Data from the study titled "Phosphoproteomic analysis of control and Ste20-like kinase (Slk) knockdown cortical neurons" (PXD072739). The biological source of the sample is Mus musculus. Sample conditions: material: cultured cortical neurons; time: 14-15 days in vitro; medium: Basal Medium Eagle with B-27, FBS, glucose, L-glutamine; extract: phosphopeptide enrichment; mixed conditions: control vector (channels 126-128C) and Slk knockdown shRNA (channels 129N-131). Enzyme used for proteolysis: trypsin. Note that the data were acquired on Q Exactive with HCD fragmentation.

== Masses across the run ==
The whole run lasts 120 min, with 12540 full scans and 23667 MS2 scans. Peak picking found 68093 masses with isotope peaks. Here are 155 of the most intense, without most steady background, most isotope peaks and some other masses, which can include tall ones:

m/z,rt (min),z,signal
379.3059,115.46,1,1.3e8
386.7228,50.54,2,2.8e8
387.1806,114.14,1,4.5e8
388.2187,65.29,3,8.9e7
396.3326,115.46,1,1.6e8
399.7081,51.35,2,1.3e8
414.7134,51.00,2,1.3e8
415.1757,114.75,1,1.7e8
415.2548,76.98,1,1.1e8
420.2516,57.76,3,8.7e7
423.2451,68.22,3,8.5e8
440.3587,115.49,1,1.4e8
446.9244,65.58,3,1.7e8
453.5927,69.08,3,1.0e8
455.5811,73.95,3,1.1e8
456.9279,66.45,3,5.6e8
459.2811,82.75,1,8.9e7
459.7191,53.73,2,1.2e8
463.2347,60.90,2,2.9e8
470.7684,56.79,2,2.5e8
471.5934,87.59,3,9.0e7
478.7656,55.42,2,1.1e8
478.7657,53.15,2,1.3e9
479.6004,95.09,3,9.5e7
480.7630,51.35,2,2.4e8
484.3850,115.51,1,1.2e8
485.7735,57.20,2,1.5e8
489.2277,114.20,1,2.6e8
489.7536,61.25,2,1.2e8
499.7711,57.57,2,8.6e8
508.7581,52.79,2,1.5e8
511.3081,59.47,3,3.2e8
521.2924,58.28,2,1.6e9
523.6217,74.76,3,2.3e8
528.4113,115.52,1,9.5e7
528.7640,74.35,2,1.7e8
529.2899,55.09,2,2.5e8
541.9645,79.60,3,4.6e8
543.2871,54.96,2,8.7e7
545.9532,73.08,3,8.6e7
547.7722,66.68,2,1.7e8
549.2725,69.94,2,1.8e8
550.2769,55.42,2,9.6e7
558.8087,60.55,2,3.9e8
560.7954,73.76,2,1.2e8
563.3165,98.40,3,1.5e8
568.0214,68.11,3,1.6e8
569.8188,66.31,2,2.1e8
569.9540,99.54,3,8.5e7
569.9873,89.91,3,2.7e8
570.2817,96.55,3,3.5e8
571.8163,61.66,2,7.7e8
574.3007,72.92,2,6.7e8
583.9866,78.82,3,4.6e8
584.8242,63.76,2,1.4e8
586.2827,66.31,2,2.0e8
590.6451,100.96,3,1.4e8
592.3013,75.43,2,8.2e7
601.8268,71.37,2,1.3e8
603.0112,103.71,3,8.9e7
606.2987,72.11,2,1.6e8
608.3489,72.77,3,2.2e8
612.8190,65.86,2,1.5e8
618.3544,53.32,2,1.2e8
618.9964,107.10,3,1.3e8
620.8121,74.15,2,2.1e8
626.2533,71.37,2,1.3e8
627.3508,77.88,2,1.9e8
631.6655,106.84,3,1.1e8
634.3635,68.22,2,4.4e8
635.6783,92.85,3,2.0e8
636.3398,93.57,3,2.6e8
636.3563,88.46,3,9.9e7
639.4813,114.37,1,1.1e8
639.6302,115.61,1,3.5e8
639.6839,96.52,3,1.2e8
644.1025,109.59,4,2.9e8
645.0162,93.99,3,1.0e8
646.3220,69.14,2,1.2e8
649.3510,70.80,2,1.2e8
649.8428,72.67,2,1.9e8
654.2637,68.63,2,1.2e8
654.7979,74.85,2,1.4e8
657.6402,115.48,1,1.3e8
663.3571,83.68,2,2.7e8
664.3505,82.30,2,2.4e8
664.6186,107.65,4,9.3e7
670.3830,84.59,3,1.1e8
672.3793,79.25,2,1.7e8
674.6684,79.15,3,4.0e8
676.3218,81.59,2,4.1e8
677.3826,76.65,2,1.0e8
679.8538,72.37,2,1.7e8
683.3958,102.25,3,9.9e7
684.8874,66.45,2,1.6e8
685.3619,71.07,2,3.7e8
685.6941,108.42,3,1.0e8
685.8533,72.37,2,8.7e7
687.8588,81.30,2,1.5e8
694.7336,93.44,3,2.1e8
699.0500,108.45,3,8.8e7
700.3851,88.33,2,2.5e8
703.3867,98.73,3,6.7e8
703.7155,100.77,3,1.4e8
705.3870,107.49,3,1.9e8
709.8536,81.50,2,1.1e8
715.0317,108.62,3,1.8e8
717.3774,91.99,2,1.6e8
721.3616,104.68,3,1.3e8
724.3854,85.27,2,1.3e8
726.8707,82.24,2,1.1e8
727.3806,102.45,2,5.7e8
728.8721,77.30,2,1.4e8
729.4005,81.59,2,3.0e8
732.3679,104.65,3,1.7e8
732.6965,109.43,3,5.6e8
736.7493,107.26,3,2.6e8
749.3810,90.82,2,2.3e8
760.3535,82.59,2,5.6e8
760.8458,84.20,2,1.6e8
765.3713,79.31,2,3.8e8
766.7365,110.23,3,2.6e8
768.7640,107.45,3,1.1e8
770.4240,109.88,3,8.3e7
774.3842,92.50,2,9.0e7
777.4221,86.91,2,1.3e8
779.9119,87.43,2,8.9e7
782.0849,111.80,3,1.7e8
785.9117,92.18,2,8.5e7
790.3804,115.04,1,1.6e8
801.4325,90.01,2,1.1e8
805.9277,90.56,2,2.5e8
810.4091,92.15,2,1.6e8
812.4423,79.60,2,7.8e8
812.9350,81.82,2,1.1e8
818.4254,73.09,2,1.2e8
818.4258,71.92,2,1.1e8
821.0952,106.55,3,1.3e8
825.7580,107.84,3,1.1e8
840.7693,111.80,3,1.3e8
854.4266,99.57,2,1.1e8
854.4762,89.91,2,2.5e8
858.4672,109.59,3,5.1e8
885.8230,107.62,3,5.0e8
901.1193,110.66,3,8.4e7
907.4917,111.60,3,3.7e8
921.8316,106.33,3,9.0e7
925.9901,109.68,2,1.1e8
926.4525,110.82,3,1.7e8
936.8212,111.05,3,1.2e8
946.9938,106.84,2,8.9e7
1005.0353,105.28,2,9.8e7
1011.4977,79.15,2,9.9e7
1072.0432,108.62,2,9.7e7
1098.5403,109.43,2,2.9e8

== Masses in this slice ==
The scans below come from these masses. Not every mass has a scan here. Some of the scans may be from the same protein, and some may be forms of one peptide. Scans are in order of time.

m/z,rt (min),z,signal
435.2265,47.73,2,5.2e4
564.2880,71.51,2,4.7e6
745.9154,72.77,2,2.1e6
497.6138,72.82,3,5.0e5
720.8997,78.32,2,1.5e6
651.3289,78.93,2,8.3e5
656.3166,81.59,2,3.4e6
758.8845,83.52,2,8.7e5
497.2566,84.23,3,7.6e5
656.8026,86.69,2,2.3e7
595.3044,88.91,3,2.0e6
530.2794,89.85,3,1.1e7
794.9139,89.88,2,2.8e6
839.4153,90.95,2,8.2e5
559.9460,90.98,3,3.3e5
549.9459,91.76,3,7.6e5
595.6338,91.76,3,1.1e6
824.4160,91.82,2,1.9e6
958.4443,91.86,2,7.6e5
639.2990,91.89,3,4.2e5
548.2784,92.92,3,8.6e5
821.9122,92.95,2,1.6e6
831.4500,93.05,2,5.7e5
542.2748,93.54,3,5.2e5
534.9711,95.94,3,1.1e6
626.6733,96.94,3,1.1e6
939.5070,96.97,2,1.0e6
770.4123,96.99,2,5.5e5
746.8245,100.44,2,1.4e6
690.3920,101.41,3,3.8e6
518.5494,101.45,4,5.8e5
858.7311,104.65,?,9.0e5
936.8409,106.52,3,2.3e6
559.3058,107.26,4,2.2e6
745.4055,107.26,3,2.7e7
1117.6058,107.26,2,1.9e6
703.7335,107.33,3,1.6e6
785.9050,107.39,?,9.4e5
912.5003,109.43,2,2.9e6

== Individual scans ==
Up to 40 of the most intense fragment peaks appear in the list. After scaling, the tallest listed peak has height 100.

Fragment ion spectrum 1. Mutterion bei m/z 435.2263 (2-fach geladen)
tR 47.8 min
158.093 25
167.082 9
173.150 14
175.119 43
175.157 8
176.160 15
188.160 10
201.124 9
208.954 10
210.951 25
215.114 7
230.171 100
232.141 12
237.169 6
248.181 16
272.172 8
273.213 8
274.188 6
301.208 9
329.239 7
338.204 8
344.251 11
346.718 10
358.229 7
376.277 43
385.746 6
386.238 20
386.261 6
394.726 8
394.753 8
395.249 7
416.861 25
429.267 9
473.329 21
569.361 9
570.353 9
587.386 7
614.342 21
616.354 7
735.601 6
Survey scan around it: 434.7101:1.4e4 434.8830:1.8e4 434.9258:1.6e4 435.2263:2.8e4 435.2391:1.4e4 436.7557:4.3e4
Assignments: no assignments
First choice: no peptide assigned

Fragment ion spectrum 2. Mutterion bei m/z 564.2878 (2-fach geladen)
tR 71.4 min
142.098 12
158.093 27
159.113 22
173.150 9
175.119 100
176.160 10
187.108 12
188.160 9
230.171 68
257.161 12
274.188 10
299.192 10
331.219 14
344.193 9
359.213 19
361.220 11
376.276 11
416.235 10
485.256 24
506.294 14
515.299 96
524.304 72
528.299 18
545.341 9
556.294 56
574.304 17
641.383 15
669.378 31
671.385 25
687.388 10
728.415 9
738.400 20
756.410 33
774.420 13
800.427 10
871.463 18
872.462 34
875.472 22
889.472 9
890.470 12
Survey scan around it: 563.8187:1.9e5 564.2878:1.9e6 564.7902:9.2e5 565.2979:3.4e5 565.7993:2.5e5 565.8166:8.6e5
Assignments: 175.12 [y1], 274.19 [y2], 361.22 [y3], 545.34 [y5], 359.21 [b1], 416.24 [b2], 158.09 [y1-NH3], 257.16 [y2-NH3], 344.19 [y3-NH3], 671.39 [y7-H3PO4], 485.26 [b3-H3PO4], 556.29 [b4-H3PO4], 669.38 [b5-H3PO4], 756.41 [b6-H3PO4], 331.22 [a1], 515.30 [precursor-H3PO4(2+)], 159.11 [int(SV-CO)], 187.11 [int(SV)], 230.17 [intact tag]
First choice: (+229.16)-EGS(+79.97)ALSVR - secure, 99%

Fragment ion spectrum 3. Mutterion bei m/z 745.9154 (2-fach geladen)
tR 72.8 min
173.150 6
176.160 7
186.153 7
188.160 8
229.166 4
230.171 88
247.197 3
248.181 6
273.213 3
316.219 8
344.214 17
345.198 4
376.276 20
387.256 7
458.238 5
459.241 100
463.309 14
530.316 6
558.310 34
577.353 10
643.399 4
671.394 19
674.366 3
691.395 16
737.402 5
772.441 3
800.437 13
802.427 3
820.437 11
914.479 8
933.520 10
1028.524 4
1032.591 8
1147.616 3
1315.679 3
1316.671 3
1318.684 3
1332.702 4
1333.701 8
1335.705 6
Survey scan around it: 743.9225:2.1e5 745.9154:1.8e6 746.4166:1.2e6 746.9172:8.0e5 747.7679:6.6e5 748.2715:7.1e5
Assignments: 376.28 [y1], 463.31 [y2], 577.35 [y3], 691.40 [y4], 820.44 [y5], 933.52 [y6], 1032.59 [y7], 1147.62 [y8], 344.21 [b1], 459.24 [b2], 558.31 [b3], 671.39 [b4], 800.44 [b5], 914.48 [b6], 1028.52 [b7], 674.37 [y4-NH3], 802.43 [y5-H2O], 316.22 [a1], 530.32 [a3], 643.40 [a4], 772.44 [a5], 737.40 [precursor-NH3(2+)], 230.17 [intact tag]
First choice: (+229.16)-NDVLENNSK(+229.16) - secure, 99%

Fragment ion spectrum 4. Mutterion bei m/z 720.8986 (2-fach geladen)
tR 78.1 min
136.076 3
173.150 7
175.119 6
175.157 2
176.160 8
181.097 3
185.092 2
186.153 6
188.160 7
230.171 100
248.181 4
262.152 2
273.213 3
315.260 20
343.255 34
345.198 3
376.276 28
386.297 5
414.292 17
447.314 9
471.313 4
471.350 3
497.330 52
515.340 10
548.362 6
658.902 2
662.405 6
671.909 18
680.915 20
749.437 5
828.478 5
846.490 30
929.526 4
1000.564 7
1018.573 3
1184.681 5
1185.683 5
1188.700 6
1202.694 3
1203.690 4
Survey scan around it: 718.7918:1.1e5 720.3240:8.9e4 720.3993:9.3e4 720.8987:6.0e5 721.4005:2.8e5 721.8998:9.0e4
Assignments: 376.28 [y1], 447.31 [y2], 548.36 [y3], 662.41 [y4], 749.44 [y5], 846.49 [y6], 343.26 [b1], 414.29 [b2], 828.48 [y6-H2O], 929.53 [y7-H3PO4], 1000.56 [y8-H3PO4], 497.33 [b3-H3PO4], 315.26 [a1], 386.30 [a2], 671.91 [precursor-H3PO4(2+)], 185.09 [int(PS)], 230.17 [intact tag]
First choice: (+229.16)-LAT(+79.97)PSNTAK(+229.16) - secure, 99%

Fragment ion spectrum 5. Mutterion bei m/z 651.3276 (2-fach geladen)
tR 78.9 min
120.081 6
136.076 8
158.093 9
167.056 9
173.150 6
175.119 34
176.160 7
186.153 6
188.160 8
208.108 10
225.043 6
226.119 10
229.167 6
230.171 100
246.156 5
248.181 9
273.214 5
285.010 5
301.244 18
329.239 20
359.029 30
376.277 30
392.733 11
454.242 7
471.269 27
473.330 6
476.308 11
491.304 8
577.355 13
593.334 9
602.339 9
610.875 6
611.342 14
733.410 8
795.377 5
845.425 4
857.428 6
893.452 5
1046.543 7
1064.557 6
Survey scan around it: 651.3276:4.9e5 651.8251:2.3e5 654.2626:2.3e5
Assignments: 175.12 [y1], 246.16 [y2], 471.27 [y4], 329.24 [b1], 476.31 [b2], 577.36 [b3], 158.09 [y1-NH3], 454.24 [y4-NH3], 733.41 [b5-H3PO4], 301.24 [a1], 602.34 [precursor-H3PO4(2+)], 120.08 [F immonium], 230.17 [intact tag]
First choice: (+229.16)-VFTSS(+79.97)PQAR - probable, 85% / (+229.16)-VFTS(+79.97)SPQAR - outside chance, 10%
The doubt is over which residue is modified.

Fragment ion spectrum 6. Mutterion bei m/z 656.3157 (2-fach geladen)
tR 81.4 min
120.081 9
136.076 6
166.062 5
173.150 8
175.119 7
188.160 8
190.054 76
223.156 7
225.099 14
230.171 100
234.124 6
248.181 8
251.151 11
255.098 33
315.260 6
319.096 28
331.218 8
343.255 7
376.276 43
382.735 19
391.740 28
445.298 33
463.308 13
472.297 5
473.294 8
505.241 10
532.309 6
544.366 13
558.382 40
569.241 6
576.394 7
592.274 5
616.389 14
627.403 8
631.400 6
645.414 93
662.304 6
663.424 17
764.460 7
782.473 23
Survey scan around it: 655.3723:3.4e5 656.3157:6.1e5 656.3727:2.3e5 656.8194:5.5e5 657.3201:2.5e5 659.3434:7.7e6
Assignments: 376.28 [y1], 463.31 [y2], 576.39 [y3], 190.05 [b1], 319.10 [b2], 569.24 [b4], 445.30 [y2-H2O], 558.38 [y3-H2O], 645.41 [y4-H3PO4], 782.47 [y5-H3PO4], 391.74 [y5-H3PO4(2+)], 255.10 [b2-CH4SO], 505.24 [b4-CH4SO], 223.16 [int(LH-CO)], 251.15 [int(LH)], 230.17 [intact tag]
First choice: (+42.01)-M(+15.99)ELHS(+79.97)LSK(+229.16) - probable, 95%

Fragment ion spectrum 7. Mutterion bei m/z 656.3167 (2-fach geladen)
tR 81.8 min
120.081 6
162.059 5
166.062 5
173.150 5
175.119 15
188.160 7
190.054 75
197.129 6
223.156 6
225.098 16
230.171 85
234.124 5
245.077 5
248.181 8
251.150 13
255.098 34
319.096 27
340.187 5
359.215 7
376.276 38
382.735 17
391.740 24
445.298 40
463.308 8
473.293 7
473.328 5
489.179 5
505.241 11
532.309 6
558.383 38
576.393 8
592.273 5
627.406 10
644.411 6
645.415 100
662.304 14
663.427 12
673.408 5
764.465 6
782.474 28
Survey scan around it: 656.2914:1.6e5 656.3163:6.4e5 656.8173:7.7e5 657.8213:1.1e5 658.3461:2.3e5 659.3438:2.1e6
Same precursor as scan 6 and at about the same time. Shared peaks include scan 6's b1, b2, y1, y2 and y3.
Assignments: 376.28 [y1], 463.31 [y2], 576.39 [y3], 190.05 [b1], 319.10 [b2], 445.30 [y2-H2O], 558.38 [y3-H2O], 645.42 [y4-H3PO4], 782.47 [y5-H3PO4], 391.74 [y5-H3PO4(2+)], 255.10 [b2-CH4SO], 505.24 [b4-CH4SO], 162.06 [a1], 223.16 [int(LH-CO)], 251.15 [int(LH)], 230.17 [intact tag]
First choice: (+42.01)-M(+15.99)ELHS(+79.97)LSK(+229.16) - favoured, 80% / (+42.01)-M(+15.99)ELHSLS(+79.97)K(+229.16) - outside chance, 20%
The doubt is over which residue is modified.

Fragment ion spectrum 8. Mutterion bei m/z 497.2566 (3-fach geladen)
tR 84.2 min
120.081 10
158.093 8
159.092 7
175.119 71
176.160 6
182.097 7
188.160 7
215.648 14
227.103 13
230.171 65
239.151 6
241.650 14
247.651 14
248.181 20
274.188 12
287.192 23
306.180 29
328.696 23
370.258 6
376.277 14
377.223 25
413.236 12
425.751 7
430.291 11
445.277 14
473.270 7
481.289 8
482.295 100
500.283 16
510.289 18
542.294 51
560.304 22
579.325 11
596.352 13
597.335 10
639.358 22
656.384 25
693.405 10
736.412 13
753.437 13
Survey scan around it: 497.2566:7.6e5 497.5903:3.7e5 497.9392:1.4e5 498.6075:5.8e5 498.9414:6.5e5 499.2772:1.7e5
Assignments: 175.12 [y1], 430.29 [y3], 215.65 [y3(2+)], 656.38 [y5], 328.70 [y5(2+)], 753.44 [y6], 377.22 [y6(2+)], 425.75 [y7(2+)], 287.19 [b1], 473.27 [b2], 158.09 [y1-NH3], 542.29 [b3-H3PO4], 445.28 [a2], 227.10 [int(PE)], 579.33 [int(PPEVR)], 159.09 [W immonium], 230.17 [intact tag]
First choice: (+229.16)-GWS(+79.97)PPPEVRR - secure, 99%

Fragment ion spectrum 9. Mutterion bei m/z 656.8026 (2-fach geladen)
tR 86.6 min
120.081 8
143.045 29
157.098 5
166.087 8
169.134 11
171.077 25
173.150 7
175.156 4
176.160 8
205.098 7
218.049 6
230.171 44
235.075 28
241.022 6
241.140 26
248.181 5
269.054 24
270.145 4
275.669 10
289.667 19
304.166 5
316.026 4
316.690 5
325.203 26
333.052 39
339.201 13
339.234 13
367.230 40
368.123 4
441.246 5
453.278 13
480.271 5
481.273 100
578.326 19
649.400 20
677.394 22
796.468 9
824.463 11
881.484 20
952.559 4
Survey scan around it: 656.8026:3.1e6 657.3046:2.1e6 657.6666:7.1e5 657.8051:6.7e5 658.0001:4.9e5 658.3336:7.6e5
Assignments: 333.05 [y2], 367.23 [b1], 481.27 [b2], 578.33 [b3], 677.39 [b4], 339.20 [b4(2+)], 824.46 [b5], 881.48 [b6], 441.25 [b6(2+)], 235.08 [y2-H3PO4], 269.05 [y2-CH4SO], 368.12 [y3-CH4SO], 339.23 [a1], 453.28 [a2], 649.40 [a4], 796.47 [a5], 157.10 [int(GV)], 205.10 [int(FG)], 304.17 [int(VFG)], 120.08 [F immonium], 230.17 [intact tag]
First choice: (+229.16)-HNPVFGVM(+15.99)S(+79.97) - secure, 99%

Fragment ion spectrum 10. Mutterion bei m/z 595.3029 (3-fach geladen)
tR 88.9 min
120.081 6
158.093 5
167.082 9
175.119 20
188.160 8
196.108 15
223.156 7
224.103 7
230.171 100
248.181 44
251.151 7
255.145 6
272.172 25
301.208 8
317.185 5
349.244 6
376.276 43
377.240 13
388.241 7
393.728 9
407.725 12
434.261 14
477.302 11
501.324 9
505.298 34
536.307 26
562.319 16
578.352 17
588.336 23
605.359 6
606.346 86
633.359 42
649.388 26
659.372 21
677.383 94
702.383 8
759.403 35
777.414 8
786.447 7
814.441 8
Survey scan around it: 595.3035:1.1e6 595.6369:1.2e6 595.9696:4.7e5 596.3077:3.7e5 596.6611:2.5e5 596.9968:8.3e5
Assignments: 376.28 [y1], 536.31 [y2], 633.36 [y3], 317.19 [y3(2+)], 377.24 [b1], 434.26 [b2], 505.30 [b3], 606.35 [b4], 677.38 [b5], 814.44 [b6], 407.73 [b6(2+)], 702.38 [y4-H3PO4], 759.40 [y5-H3PO4], 588.34 [b4-H2O], 659.37 [b5-H2O], 349.24 [a1], 477.30 [a3], 578.35 [a4], 649.39 [a5], 786.45 [a6], 223.16 [int(HL-CO)], 251.15 [int(HL)], 120.08 [F immonium], 230.17 [intact tag]
First choice: (+229.16)-FGATAHLGS(+79.97)PC(+57.02)K(+229.16) - secure, 99%

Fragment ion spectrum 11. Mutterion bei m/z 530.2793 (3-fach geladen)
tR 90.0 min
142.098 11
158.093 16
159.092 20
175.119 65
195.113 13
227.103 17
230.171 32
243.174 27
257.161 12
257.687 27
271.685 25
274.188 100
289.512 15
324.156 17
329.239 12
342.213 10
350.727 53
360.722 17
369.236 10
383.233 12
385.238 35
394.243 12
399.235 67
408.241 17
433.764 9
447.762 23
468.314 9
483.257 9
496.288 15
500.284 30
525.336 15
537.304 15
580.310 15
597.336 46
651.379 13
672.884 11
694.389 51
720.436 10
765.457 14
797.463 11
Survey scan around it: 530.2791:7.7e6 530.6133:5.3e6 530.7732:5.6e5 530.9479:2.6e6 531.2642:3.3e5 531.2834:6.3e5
Assignments: 175.12 [y1], 274.19 [y2], 500.28 [y4], 597.34 [y5], 694.39 [y6], 329.24 [b1], 243.17 [b2(2+)], 271.69 [b3(2+)], 158.09 [y1-NH3], 257.16 [y2-NH3], 483.26 [y4-NH3], 580.31 [y5-NH3], 468.31 [b2-NH3], 525.34 [b3-NH3], 797.46 [b5-H3PO4], 399.24 [b5-H3PO4(2+)], 447.76 [b6-H3PO4(2+)], 496.29 [b7-H3PO4(2+)], 195.11 [int(PP)], 227.10 [int(PE)], 324.16 [int(PPE)], 159.09 [W immonium], 230.17 [intact tag]
First choice: (+229.16)-VRGWS(+79.97)PPPEVR - secure, 99%

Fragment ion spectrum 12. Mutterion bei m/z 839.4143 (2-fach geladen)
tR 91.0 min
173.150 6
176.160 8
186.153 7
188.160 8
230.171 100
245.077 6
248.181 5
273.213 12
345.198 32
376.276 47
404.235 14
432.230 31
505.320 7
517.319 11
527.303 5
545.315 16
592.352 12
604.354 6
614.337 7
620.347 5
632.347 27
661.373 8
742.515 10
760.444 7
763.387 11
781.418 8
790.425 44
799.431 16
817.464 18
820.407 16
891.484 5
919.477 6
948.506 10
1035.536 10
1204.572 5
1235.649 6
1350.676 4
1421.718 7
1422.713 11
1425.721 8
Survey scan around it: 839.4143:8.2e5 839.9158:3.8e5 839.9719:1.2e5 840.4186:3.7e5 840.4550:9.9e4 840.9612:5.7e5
Assignments: 376.28 [y1], 505.32 [y2], 592.35 [y3], 345.20 [b1], 432.23 [b2], 545.32 [b3], 632.35 [b4], 763.39 [b5], 820.41 [b6], 919.48 [b7], 661.37 [y4-H3PO4], 760.44 [y5-H3PO4], 817.46 [y6-H3PO4], 948.51 [y7-H3PO4], 1035.54 [y8-H3PO4], 1235.65 [y10-H3PO4], 527.30 [b3-H2O], 614.34 [b4-H2O], 1204.57 [b10-H3PO4], 404.24 [a2], 517.32 [a3], 604.35 [a4], 891.48 [a7], 790.43 [precursor-H3PO4(2+)], 230.17 [intact tag]
First choice: (+229.16)-DSLSMGVS(+79.97)SEK(+229.16) - probable, 95%

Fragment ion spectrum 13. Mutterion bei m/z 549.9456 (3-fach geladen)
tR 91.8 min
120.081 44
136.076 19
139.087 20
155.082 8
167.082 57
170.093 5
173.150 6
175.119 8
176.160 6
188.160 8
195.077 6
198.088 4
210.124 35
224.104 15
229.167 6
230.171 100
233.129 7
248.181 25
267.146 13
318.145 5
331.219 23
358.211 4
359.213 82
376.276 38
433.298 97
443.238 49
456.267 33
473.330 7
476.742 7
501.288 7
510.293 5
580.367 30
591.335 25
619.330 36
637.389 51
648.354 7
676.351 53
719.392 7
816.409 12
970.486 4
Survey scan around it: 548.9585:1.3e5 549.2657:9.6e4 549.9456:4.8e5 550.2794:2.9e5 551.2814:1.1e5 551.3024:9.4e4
Assignments: 376.28 [y1], 433.30 [y2], 580.37 [y3], 637.39 [y4], 359.21 [b1], 456.27 [b2], 619.33 [b3], 676.35 [b4], 816.41 [b6-H3PO4], 970.49 [b8-H3PO4], 331.22 [a1], 591.34 [a3], 648.35 [a4], 155.08 [int(PG)], 318.15 [int(PYG)], 120.08 [F immonium], 136.08 [Y immonium], 230.17 [intact tag]
First choice: (+229.16)-EPYGAS(+79.97)PGFGK(+229.16) - secure, 99%

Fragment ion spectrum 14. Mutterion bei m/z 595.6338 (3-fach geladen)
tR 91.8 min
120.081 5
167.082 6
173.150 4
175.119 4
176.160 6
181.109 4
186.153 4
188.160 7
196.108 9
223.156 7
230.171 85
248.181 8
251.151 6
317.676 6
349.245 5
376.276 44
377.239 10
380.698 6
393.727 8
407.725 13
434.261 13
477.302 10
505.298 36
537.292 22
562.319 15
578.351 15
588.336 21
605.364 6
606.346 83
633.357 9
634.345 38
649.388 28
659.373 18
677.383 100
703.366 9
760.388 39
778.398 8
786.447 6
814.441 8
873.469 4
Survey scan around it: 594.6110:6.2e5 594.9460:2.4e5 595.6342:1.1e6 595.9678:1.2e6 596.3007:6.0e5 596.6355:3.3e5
Assignments: 376.28 [y1], 633.36 [y3], 377.24 [b1], 434.26 [b2], 505.30 [b3], 606.35 [b4], 677.38 [b5], 814.44 [b6], 407.73 [b6(2+)], 588.34 [b4-H2O], 659.37 [b5-H2O], 349.25 [a1], 477.30 [a3], 578.35 [a4], 649.39 [a5], 786.45 [a6], 223.16 [int(HL-CO)], 251.15 [int(HL)], 120.08 [F immonium], 230.17 [intact tag]
First choice: (+229.16)-FGATAHLGS(+79.97)PC(+57.02)K(+229.16) selected as M+1 - probable, 90%

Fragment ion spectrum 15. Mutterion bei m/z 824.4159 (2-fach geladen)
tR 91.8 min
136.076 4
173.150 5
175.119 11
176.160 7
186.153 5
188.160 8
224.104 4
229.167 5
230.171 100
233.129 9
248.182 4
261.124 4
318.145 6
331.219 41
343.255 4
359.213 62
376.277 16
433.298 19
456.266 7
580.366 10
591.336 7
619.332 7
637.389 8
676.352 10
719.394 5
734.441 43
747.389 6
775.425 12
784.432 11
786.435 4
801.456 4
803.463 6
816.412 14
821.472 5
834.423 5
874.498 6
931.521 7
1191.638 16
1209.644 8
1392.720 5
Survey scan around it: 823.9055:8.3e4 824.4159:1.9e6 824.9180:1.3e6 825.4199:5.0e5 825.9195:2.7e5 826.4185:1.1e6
The same neutral mass as scan 13, at another charge and at about the same time. The peaks in common include scan 13's b1, b2, b3, b4, y1, y2, y3 and y4.
Assignments: 376.28 [y1], 433.30 [y2], 580.37 [y3], 637.39 [y4], 734.44 [y5], 359.21 [b1], 456.27 [b2], 619.33 [b3], 676.35 [b4], 747.39 [b5], 803.46 [y6-H3PO4], 874.50 [y7-H3PO4], 931.52 [y8-H3PO4], 1191.64 [y10-H3PO4], 816.41 [b6-H3PO4], 331.22 [a1], 591.34 [a3], 719.39 [a5], 775.43 [precursor-H3PO4(2+)], 233.13 [int(PY-CO)], 261.12 [int(PY)], 318.15 [int(PYG)], 136.08 [Y immonium], 230.17 [intact tag]
First choice: (+229.16)-EPYGAS(+79.97)PGFGK(+229.16) - secure, 99%

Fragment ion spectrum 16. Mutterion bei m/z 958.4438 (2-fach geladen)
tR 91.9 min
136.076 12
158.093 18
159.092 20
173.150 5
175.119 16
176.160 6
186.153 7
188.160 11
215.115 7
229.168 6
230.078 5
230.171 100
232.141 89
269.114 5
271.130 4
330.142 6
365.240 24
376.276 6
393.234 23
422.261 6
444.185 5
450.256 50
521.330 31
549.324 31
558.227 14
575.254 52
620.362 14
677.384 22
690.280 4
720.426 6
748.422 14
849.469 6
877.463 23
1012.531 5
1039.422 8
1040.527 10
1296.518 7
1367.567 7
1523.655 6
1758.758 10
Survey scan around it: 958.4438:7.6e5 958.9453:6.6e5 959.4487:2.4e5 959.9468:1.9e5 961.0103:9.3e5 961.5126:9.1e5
Assignments: 175.12 [y1], 232.14 [y2], 575.25 [y5], 690.28 [y6], 1039.42 [y8], 1296.52 [y11], 1367.57 [y12], 1523.66 [y14], 393.23 [b1], 450.26 [b2], 549.32 [b3], 620.36 [b4], 677.38 [b5], 748.42 [b6], 877.46 [b7], 1040.53 [b8], 158.09 [y1-NH3], 215.12 [y2-NH3], 330.14 [y3-NH3], 444.19 [y4-NH3], 558.23 [y5-NH3], 365.24 [a1], 422.26 [a2], 521.33 [a3], 720.43 [a6], 849.47 [a7], 1012.53 [a8], 230.08 [int(DN)], 136.08 [Y immonium], 159.09 [W immonium], 230.17 [intact tag]
First choice: (+229.16)-YGVAGAEYWDNNDGR - secure, 99%

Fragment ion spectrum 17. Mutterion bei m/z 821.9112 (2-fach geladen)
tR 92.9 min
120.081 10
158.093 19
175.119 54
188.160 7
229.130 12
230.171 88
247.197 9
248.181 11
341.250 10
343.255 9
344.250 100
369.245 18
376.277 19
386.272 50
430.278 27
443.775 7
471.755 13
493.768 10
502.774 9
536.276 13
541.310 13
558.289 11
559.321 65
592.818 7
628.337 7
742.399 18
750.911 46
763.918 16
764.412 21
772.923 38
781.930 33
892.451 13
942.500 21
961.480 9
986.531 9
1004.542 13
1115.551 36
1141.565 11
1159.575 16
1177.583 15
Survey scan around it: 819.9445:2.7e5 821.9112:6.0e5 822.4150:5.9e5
Assignments: 175.12 [y1], 430.28 [y4], 559.32 [y5], 892.45 [y8], 386.27 [b1], 158.09 [y1-NH3], 229.13 [y2-NH3], 541.31 [y5-H2O], 961.48 [y9-H3PO4], 1159.58 [y11-H3PO4], 986.53 [b7-H3PO4], 493.77 [b7-H3PO4(2+)], 558.29 [b8-H3PO4(2+)], 772.92 [precursor-H3PO4(2+)], 120.08 [F immonium], 230.17 [intact tag]
First choice: (+229.16)-RPTS(+79.97)FADELAAR - probable, 90% / (+229.16)-RPT(+79.97)SFADELAAR - outside chance, 5%
The doubt is over which residue is modified.

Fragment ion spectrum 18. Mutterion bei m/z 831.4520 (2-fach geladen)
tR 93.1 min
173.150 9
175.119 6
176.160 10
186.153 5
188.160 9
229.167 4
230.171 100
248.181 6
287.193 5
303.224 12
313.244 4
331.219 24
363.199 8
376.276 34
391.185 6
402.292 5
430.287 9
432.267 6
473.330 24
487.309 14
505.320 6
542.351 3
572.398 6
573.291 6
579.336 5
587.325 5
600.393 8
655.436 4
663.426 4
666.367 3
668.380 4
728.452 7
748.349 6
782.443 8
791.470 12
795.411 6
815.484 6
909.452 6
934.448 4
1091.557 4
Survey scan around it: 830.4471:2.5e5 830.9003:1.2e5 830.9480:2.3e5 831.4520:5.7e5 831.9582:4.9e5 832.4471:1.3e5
Assignments: 376.28 [y1], 505.32 [y2], 748.35 [y3], 934.45 [y5], 331.22 [b1], 430.29 [b2], 487.31 [b3], 600.39 [b4], 728.45 [b5], 815.48 [b6], 303.22 [a1], 402.29 [a2], 572.40 [a4], 230.17 [intact tag]
First choice: (+229.16)-TVGLQSVY(+79.97)EK(+229.16) - probable, 95%

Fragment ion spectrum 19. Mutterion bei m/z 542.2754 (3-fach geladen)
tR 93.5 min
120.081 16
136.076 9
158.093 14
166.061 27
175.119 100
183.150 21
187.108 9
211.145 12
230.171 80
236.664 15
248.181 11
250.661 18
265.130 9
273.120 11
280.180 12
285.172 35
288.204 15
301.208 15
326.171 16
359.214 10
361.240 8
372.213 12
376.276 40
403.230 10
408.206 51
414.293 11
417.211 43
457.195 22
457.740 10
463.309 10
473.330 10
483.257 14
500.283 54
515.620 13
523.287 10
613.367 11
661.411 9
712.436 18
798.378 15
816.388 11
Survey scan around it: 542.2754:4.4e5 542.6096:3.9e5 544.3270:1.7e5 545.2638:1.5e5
Assignments: 175.12 [y1], 403.23 [y3], 500.28 [y4], 613.37 [y5], 712.44 [y6], 250.66 [b2(2+)], 457.20 [b5(2+)], 158.09 [y1-NH3], 273.12 [y2-NH3], 483.26 [y4-NH3], 285.17 [b3-H3PO4(2+)], 408.21 [b5-H3PO4(2+)], 457.74 [b6-H3PO4(2+)], 183.15 [int(LP-CO)], 211.15 [int(LP)], 326.17 [int(PLD)], 230.17 [intact tag]
First choice: (+229.16)-NRS(+79.97)MDVLPLDR - secure, 99%

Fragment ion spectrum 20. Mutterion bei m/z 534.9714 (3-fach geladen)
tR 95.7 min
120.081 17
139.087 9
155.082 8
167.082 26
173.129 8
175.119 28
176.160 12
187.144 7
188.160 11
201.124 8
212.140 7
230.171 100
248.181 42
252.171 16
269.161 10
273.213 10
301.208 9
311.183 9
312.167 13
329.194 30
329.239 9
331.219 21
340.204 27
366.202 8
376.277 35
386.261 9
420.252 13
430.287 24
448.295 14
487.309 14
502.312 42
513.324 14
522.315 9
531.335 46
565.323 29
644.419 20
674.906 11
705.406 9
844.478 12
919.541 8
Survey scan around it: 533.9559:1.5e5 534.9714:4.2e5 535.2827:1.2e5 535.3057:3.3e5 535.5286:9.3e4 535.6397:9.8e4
Assignments: 175.12 [y1], 329.19 [y3], 340.20 [y6(2+)], 331.22 [b1], 430.29 [b2], 531.34 [b3], 644.42 [b4], 311.18 [y3-H2O], 312.17 [y3-NH3], 565.32 [y5-NH3], 513.32 [b3-H2O], 502.31 [precursor-H3PO4(3+)], 230.17 [intact tag]
First choice: (+229.16)-TVTLLS(+79.97)PPRPGR - secure, 99%

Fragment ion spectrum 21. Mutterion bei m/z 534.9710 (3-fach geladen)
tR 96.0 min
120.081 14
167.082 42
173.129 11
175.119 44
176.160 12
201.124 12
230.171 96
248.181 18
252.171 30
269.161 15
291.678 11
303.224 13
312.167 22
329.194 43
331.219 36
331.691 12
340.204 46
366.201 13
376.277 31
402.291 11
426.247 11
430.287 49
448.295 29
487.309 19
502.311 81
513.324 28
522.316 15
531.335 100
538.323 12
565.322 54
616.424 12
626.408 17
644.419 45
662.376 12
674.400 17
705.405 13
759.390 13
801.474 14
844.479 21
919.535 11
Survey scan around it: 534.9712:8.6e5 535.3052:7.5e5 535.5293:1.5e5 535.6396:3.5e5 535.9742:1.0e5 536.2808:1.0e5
Same precursor as scan 20 and at about the same time. The peaks in common include that scan's b1, b2, b3, b4, y1, y3 and y6(2+).
Assignments: 175.12 [y1], 329.19 [y3], 291.68 [y5(2+)], 340.20 [y6(2+)], 331.22 [b1], 430.29 [b2], 531.34 [b3], 644.42 [b4], 312.17 [y3-NH3], 565.32 [y5-NH3], 662.38 [y6-NH3], 331.69 [y6-NH3(2+)], 538.32 [y10-H3PO4(2+)], 513.32 [b3-H2O], 626.41 [b4-H2O], 303.22 [a1], 402.29 [a2], 616.42 [a4], 502.31 [precursor-H3PO4(3+)], 173.13 [int(VT-CO)], 201.12 [int(VT)], 230.17 [intact tag]
First choice: (+229.16)-TVTLLS(+79.97)PPRPGR - secure, 99%

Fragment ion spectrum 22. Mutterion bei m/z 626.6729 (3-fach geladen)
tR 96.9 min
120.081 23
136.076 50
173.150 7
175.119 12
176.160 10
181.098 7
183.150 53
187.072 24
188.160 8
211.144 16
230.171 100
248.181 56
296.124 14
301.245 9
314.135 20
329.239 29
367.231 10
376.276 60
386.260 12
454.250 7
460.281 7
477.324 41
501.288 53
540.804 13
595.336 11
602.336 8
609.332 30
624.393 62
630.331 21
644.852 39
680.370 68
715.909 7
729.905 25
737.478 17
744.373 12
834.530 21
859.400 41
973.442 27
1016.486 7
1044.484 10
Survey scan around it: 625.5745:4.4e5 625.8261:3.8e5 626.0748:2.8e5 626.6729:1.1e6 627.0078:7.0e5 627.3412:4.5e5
Assignments: 376.28 [y1], 477.32 [y2], 624.39 [y3], 737.48 [y4], 834.53 [y5], 329.24 [b1], 386.26 [b2], 501.29 [b3], 630.33 [b4], 744.37 [b5], 859.40 [b6], 973.44 [b7], 1044.48 [b8], 301.25 [a1], 602.34 [a4], 1016.49 [a8], 183.15 [int(PI-CO)], 211.14 [int(PI)], 120.08 [F immonium], 230.17 [intact tag]
First choice: (+229.16)-VGDENDNAPIFTK(+229.16) - secure, 99%

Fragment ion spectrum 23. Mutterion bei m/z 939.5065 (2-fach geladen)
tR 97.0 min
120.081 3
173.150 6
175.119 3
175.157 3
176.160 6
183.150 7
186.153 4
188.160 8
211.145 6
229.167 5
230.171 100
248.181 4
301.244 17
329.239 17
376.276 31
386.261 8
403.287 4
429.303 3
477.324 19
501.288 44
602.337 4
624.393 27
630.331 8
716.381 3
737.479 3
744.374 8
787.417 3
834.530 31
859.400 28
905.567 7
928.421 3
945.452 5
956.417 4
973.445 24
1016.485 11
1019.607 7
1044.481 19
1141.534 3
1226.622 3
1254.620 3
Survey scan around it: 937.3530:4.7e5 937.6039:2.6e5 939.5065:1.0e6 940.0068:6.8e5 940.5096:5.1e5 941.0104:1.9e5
Same neutral mass as scan 22, in a different charge state and at about the same time. Shared peaks include scan 22's b6, b7, b8, y1, y2, y3, y4 and y5.
Assignments: 376.28 [y1], 477.32 [y2], 624.39 [y3], 737.48 [y4], 834.53 [y5], 905.57 [y6], 1019.61 [y7], 329.24 [b1], 386.26 [b2], 501.29 [b3], 630.33 [b4], 744.37 [b5], 859.40 [b6], 973.45 [b7], 1044.48 [b8], 1141.53 [b9], 1254.62 [b10], 956.42 [b7-NH3], 301.24 [a1], 602.34 [a4], 716.38 [a5], 945.45 [a7], 1016.49 [a8], 1226.62 [a10], 183.15 [int(PI-CO)], 211.15 [int(PI)], 120.08 [F immonium], 230.17 [intact tag]
First choice: (+229.16)-VGDENDNAPIFTK(+229.16) - secure, 99%

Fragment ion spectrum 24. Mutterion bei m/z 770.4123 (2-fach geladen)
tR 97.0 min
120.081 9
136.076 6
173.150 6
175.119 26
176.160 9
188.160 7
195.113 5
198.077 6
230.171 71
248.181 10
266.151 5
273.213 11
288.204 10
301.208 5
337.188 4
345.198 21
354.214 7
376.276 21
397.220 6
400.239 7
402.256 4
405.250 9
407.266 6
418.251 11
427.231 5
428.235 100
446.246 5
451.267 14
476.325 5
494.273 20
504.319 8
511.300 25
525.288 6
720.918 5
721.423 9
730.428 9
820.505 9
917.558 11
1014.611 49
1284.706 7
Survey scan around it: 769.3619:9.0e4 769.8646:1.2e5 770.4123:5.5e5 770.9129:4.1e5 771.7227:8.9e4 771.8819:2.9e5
Assignments: 175.12 [y1], 511.30 [y5], 820.51 [y8], 917.56 [y9], 1014.61 [y10], 345.20 [b1], 397.22 [y4-NH3], 494.27 [y5-NH3], 428.24 [b2-H3PO4], 525.29 [b3-H3PO4], 721.42 [precursor-H3PO4(2+)], 195.11 [int(PP)], 266.15 [int(PPA)], 337.19 [int(PPAA)], 405.25 [int(PPPL)], 407.27 [int(PPLV)], 504.32 [int(PPPLV)], 230.17 [intact tag]
First choice: (+229.16)-DT(+79.97)PPPLVPPAAR - secure, 99%

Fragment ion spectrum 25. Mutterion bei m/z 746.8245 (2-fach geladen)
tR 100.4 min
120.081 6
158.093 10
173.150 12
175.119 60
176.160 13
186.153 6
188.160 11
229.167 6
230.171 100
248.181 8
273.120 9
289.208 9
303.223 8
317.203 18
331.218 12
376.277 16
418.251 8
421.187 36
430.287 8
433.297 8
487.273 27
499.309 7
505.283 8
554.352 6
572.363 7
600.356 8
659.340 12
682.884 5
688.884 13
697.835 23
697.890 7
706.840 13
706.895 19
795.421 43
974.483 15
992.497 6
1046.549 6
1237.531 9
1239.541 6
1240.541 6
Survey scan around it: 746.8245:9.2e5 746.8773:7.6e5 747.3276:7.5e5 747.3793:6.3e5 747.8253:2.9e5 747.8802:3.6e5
Assignments: 175.12 [y1], 421.19 [y3], 317.20 [b1], 430.29 [b2], 158.09 [y1-NH3], 273.12 [y2-NH3], 499.31 [b3-H3PO4], 659.34 [b4-H3PO4], 974.48 [b7-H3PO4], 289.21 [a1], 697.84 [precursor-H3PO4(2+)], 230.17 [intact tag]
First choice: (+229.16)-SLS(+79.97)C(+57.02)LSDMDR - probable, 90% / (+229.16)-SLSC(+57.02)LS(+79.97)DMDR - outside chance, 10%
The doubt is over which residue is modified.

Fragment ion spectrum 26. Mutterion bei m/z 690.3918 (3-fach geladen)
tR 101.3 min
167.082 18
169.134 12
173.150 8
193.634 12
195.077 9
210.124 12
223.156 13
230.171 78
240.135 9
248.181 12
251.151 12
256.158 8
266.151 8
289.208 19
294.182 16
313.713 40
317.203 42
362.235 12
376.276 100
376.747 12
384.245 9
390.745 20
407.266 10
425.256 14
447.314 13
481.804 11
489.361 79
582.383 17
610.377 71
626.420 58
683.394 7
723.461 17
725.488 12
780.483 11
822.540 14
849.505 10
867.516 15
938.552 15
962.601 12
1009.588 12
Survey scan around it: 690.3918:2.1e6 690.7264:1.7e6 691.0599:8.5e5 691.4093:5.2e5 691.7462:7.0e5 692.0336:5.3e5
Assignments: 376.28 [y1], 489.36 [y2], 626.42 [y3], 313.71 [y3(2+)], 725.49 [y4], 822.54 [y5], 317.20 [b1], 610.38 [b4], 723.46 [b5], 780.48 [b6], 867.52 [b7], 938.55 [b8], 1009.59 [b9], 962.60 [y7-H3PO4], 481.80 [y7-H3PO4(2+)], 849.51 [b7-H2O], 289.21 [a1], 582.38 [a4], 223.16 [int(HL-CO)], 251.15 [int(HL)], 294.18 [int(PPV)], 407.27 [int(PPVL)], 230.17 [intact tag]
First choice: (+229.16)-SPPVLGSAAAS(+79.97)PVHLK(+229.16) - secure, 99%

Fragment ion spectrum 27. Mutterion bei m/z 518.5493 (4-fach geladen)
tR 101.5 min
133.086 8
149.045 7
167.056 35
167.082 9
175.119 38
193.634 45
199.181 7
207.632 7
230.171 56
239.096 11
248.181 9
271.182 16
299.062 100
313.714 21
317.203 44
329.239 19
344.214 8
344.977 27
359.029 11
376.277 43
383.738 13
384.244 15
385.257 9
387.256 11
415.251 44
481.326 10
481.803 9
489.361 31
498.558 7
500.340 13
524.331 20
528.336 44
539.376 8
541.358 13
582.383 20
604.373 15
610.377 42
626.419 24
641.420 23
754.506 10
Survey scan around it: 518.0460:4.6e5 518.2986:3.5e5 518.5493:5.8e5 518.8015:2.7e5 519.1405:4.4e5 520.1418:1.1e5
Assignments: 376.28 [y1], 489.36 [y2], 626.42 [y3], 313.71 [y3(2+)], 317.20 [b1], 610.38 [b4], 481.80 [y7-H3PO4(2+)], 582.38 [a4], 230.17 [intact tag]
First choice: (+229.16)-SPPVLGSAAAS(+79.97)PVHLK(+229.16) selected as M+2 - favoured, 65%

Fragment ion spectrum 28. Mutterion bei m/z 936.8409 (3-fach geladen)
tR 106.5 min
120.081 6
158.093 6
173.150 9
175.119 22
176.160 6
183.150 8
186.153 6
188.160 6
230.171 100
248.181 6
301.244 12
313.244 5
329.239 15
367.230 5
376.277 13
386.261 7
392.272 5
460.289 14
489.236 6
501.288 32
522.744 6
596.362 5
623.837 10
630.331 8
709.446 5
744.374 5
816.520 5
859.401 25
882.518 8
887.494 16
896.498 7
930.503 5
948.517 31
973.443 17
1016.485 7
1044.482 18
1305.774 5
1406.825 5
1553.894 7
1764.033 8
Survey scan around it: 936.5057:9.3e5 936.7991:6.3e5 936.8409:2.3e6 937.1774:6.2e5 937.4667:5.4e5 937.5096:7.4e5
Assignments: 175.12 [y1], 460.29 [y4], 948.52 [y8], 1305.77 [y9], 1406.83 [y10], 1553.89 [y11], 1764.03 [y13], 882.52 [y13(2+)], 329.24 [b1], 386.26 [b2], 501.29 [b3], 630.33 [b4], 744.37 [b5], 859.40 [b6], 973.44 [b7], 1044.48 [b8], 930.50 [b13(2+)], 158.09 [y1-NH3], 301.24 [a1], 1016.49 [a8], 489.24 [int(PVYE)], 816.52 [int(PIFTK(+229.16))], 120.08 [F immonium], 230.17 [intact tag]
First choice: (+229.16)-VGDENDNAPIFTK(+229.16)PVYEVSVR selected as M+1 - secure, 99%

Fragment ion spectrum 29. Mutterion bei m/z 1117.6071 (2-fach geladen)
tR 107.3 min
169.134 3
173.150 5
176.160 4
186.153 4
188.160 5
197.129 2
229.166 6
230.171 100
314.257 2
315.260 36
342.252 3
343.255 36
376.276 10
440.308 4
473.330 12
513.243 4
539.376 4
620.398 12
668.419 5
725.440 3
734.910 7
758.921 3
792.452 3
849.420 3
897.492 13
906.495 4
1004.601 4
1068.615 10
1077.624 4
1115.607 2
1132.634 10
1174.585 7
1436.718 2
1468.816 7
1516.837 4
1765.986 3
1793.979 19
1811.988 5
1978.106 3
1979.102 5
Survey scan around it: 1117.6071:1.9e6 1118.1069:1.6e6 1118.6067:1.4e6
Assignments: 376.28 [y1], 473.33 [y2], 620.40 [y3], 792.45 [y5], 1132.63 [y8], 343.26 [b1], 440.31 [b2], 539.38 [b3], 668.42 [b4], 725.44 [b5], 1115.61 [y8-NH3], 1468.82 [y12-H3PO4], 734.91 [y12-H3PO4(2+)], 1793.98 [y15-H3PO4], 897.49 [y15-H3PO4(2+)], 1004.60 [b8-H3PO4], 1516.84 [b13-H3PO4], 758.92 [b13-H3PO4(2+)], 315.26 [a1], 1068.62 [precursor-H3PO4(2+)], 169.13 [int(PV-CO)], 197.13 [int(PV)], 513.24 [int(PSRGD)], 230.17 [intact tag]
First choice: (+229.16)-IPVEGPLS(+79.97)PSRGDFPK(+229.16) - secure, 99%

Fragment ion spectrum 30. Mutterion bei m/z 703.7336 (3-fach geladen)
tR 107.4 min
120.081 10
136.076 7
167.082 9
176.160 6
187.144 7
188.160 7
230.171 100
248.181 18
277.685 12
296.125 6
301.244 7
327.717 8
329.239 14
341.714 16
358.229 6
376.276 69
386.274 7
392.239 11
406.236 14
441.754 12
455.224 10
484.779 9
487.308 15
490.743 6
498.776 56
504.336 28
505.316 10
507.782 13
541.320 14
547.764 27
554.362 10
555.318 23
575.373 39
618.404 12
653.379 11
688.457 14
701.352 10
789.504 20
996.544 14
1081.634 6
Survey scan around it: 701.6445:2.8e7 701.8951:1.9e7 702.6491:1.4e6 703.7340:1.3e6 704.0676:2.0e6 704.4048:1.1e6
Assignments: 376.28 [y1], 504.34 [y2], 575.37 [y3], 688.46 [y4], 789.50 [y5], 386.27 [b1], 455.22 [b5(2+)], 490.74 [b6(2+)], 547.76 [b7(2+)], 487.31 [y2-NH3], 554.36 [b3-H3PO4], 277.69 [b3-H3PO4(2+)], 341.71 [b4-H3PO4(2+)], 406.24 [b5-H3PO4(2+)], 441.75 [b6-H3PO4(2+)], 996.54 [b7-H3PO4], 498.78 [b7-H3PO4(2+)], 555.32 [b8-H3PO4(2+)], 230.17 [intact tag]
First choice: (+229.16)-RVS(+79.97)QEANLLTLAQK(+229.16) - secure, 99%

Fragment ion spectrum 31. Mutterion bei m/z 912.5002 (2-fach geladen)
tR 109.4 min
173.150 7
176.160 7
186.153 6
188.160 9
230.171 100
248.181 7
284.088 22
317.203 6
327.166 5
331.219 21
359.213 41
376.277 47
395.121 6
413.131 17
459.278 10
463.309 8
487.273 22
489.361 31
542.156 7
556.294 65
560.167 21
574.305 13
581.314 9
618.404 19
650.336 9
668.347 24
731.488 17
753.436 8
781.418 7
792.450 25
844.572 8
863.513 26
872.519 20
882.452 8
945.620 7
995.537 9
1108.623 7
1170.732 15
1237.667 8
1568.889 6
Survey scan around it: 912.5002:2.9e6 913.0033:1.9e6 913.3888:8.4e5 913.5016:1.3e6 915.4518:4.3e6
Assignments: 376.28 [y1], 489.36 [y2], 618.40 [y3], 731.49 [y4], 844.57 [y5], 945.62 [y6], 1170.73 [y8], 359.21 [b1], 487.27 [b2], 556.29 [b3-H3PO4], 882.45 [b6-H3PO4], 995.54 [b7-H3PO4], 1108.62 [b8-H3PO4], 1237.67 [b9-H3PO4], 331.22 [a1], 459.28 [a2], 863.51 [precursor-H3PO4(2+)], 327.17 [int(PQT)], 230.17 [intact tag]
First choice: (+229.16)-EQS(+79.97)PQTLLELK(+229.16) - secure, 99%

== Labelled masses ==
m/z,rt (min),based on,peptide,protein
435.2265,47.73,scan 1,unknown,-
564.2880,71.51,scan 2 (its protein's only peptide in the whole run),(+229.16)-EGS(+79.97)ALSVR,Kcnj10 (rests on one peptide)
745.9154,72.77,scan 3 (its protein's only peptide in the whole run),(+229.16)-NDVLENNSK(+229.16),Mphosph8 (rests on one peptide)
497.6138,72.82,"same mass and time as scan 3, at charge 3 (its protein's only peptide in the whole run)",(+229.16)-NDVLENNSK(+229.16),Mphosph8 (rests on one peptide)
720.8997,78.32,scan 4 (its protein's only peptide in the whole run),(+229.16)-LAT(+79.97)PSNTAK(+229.16),Sema6a (rests on one peptide)
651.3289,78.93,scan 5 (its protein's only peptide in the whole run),(+229.16)-VFTSS(+79.97)PQAR (site uncertain),Polr1g (rests on one peptide)
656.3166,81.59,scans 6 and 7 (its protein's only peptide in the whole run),(+42.01)-M(+15.99)ELHS(+79.97)LSK(+229.16),Tmem74 (rests on one peptide)
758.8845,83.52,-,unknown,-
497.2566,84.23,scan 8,(+229.16)-GWS(+79.97)PPPEVRR,Acss2
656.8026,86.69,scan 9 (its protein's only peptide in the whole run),(+229.16)-HNPVFGVM(+15.99)S(+79.97),Actr3 (or a close relative) (rests on one peptide)
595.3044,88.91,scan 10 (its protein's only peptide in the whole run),(+229.16)-FGATAHLGS(+79.97)PC(+57.02)K(+229.16),Ddx24 (rests on one peptide)
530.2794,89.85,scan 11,(+229.16)-VRGWS(+79.97)PPPEVR,Acss2
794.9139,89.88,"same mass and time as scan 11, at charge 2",(+229.16)-VRGWS(+79.97)PPPEVR,Acss2
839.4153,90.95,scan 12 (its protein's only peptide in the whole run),(+229.16)-DSLSMGVS(+79.97)SEK(+229.16),Atg2b (rests on one peptide)
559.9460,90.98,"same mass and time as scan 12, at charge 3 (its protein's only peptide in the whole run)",(+229.16)-DSLSMGVS(+79.97)SEK(+229.16),Atg2b (rests on one peptide)
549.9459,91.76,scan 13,(+229.16)-EPYGAS(+79.97)PGFGK(+229.16),Pcdh8
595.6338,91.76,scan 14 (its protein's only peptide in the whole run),(+229.16)-FGATAHLGS(+79.97)PC(+57.02)K(+229.16) selected as M+1,Ddx24 (rests on one peptide)
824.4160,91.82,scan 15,(+229.16)-EPYGAS(+79.97)PGFGK(+229.16),Pcdh8
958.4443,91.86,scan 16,(+229.16)-YGVAGAEYWDNNDGR,Ppp1r3d
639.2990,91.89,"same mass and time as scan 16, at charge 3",(+229.16)-YGVAGAEYWDNNDGR,Ppp1r3d
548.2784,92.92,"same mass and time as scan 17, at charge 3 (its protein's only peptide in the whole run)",(+229.16)-RPTS(+79.97)FADELAAR (site uncertain),Washc2 (rests on one peptide)
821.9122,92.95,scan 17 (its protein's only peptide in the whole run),(+229.16)-RPTS(+79.97)FADELAAR (site uncertain),Washc2 (rests on one peptide)
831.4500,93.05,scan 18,(+229.16)-TVGLQSVY(+79.97)EK(+229.16),Pcdh8
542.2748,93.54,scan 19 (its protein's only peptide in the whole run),(+229.16)-NRS(+79.97)MDVLPLDR,Ptprt (rests on one peptide)
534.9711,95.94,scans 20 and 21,(+229.16)-TVTLLS(+79.97)PPRPGR,Pcdh8
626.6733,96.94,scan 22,(+229.16)-VGDENDNAPIFTK(+229.16),Pcdh8
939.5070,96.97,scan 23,(+229.16)-VGDENDNAPIFTK(+229.16),Pcdh8
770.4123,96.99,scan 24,(+229.16)-DT(+79.97)PPPLVPPAAR,Wdr77
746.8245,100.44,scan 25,(+229.16)-SLS(+79.97)C(+57.02)LSDMDR (site uncertain),Ppp1r3d
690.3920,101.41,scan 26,(+229.16)-SPPVLGSAAAS(+79.97)PVHLK(+229.16),Bcl9
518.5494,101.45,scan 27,(+229.16)-SPPVLGSAAAS(+79.97)PVHLK(+229.16) selected as M+2 (uncertain),"Bcl9, if the peptide is right"
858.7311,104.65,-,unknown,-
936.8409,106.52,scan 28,(+229.16)-VGDENDNAPIFTK(+229.16)PVYEVSVR selected as M+1,Pcdh8
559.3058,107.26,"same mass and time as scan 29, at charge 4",(+229.16)-IPVEGPLS(+79.97)PSRGDFPK(+229.16),Bcl9
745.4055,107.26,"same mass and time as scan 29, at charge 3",(+229.16)-IPVEGPLS(+79.97)PSRGDFPK(+229.16),Bcl9
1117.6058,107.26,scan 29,(+229.16)-IPVEGPLS(+79.97)PSRGDFPK(+229.16),Bcl9
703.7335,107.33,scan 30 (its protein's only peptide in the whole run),(+229.16)-RVS(+79.97)QEANLLTLAQK(+229.16),Mideas (rests on one peptide)
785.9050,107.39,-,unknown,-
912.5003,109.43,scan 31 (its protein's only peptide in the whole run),(+229.16)-EQS(+79.97)PQTLLELK(+229.16),Ppp1r16b (rests on one peptide)

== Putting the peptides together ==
- Scans 8 and 11: 2 peptides of Acetyl-coenzyme A synthetase, cytoplasmic (Acss2, Q9QXG4). These scans cover residues 26-37 of its 701 residues.
- Scans 13, 15, 18, 20, 21, 22, 23 and 28: 5 peptides of Protocadherin-8 (Pcdh8, Q7TSK3). These scans cover residues 487-507, 875-885, 1010-1019 and 1028-1039 of its 1070 residues.
- Scans 16 and 25: 2 peptides of Protein phosphatase 1 regulatory subunit (Ppp1r3d, A2AJW4). These scans cover residues 23-32 and 239-253 of its 279 residues.
- Scans 26 and 29: 2 peptides of B-cell CLL/lymphoma 9 protein (Bcl9, Q9D219). These scans cover residues 679-694 and 906-921 of its 1425 residues. Scan 27 may belong here too.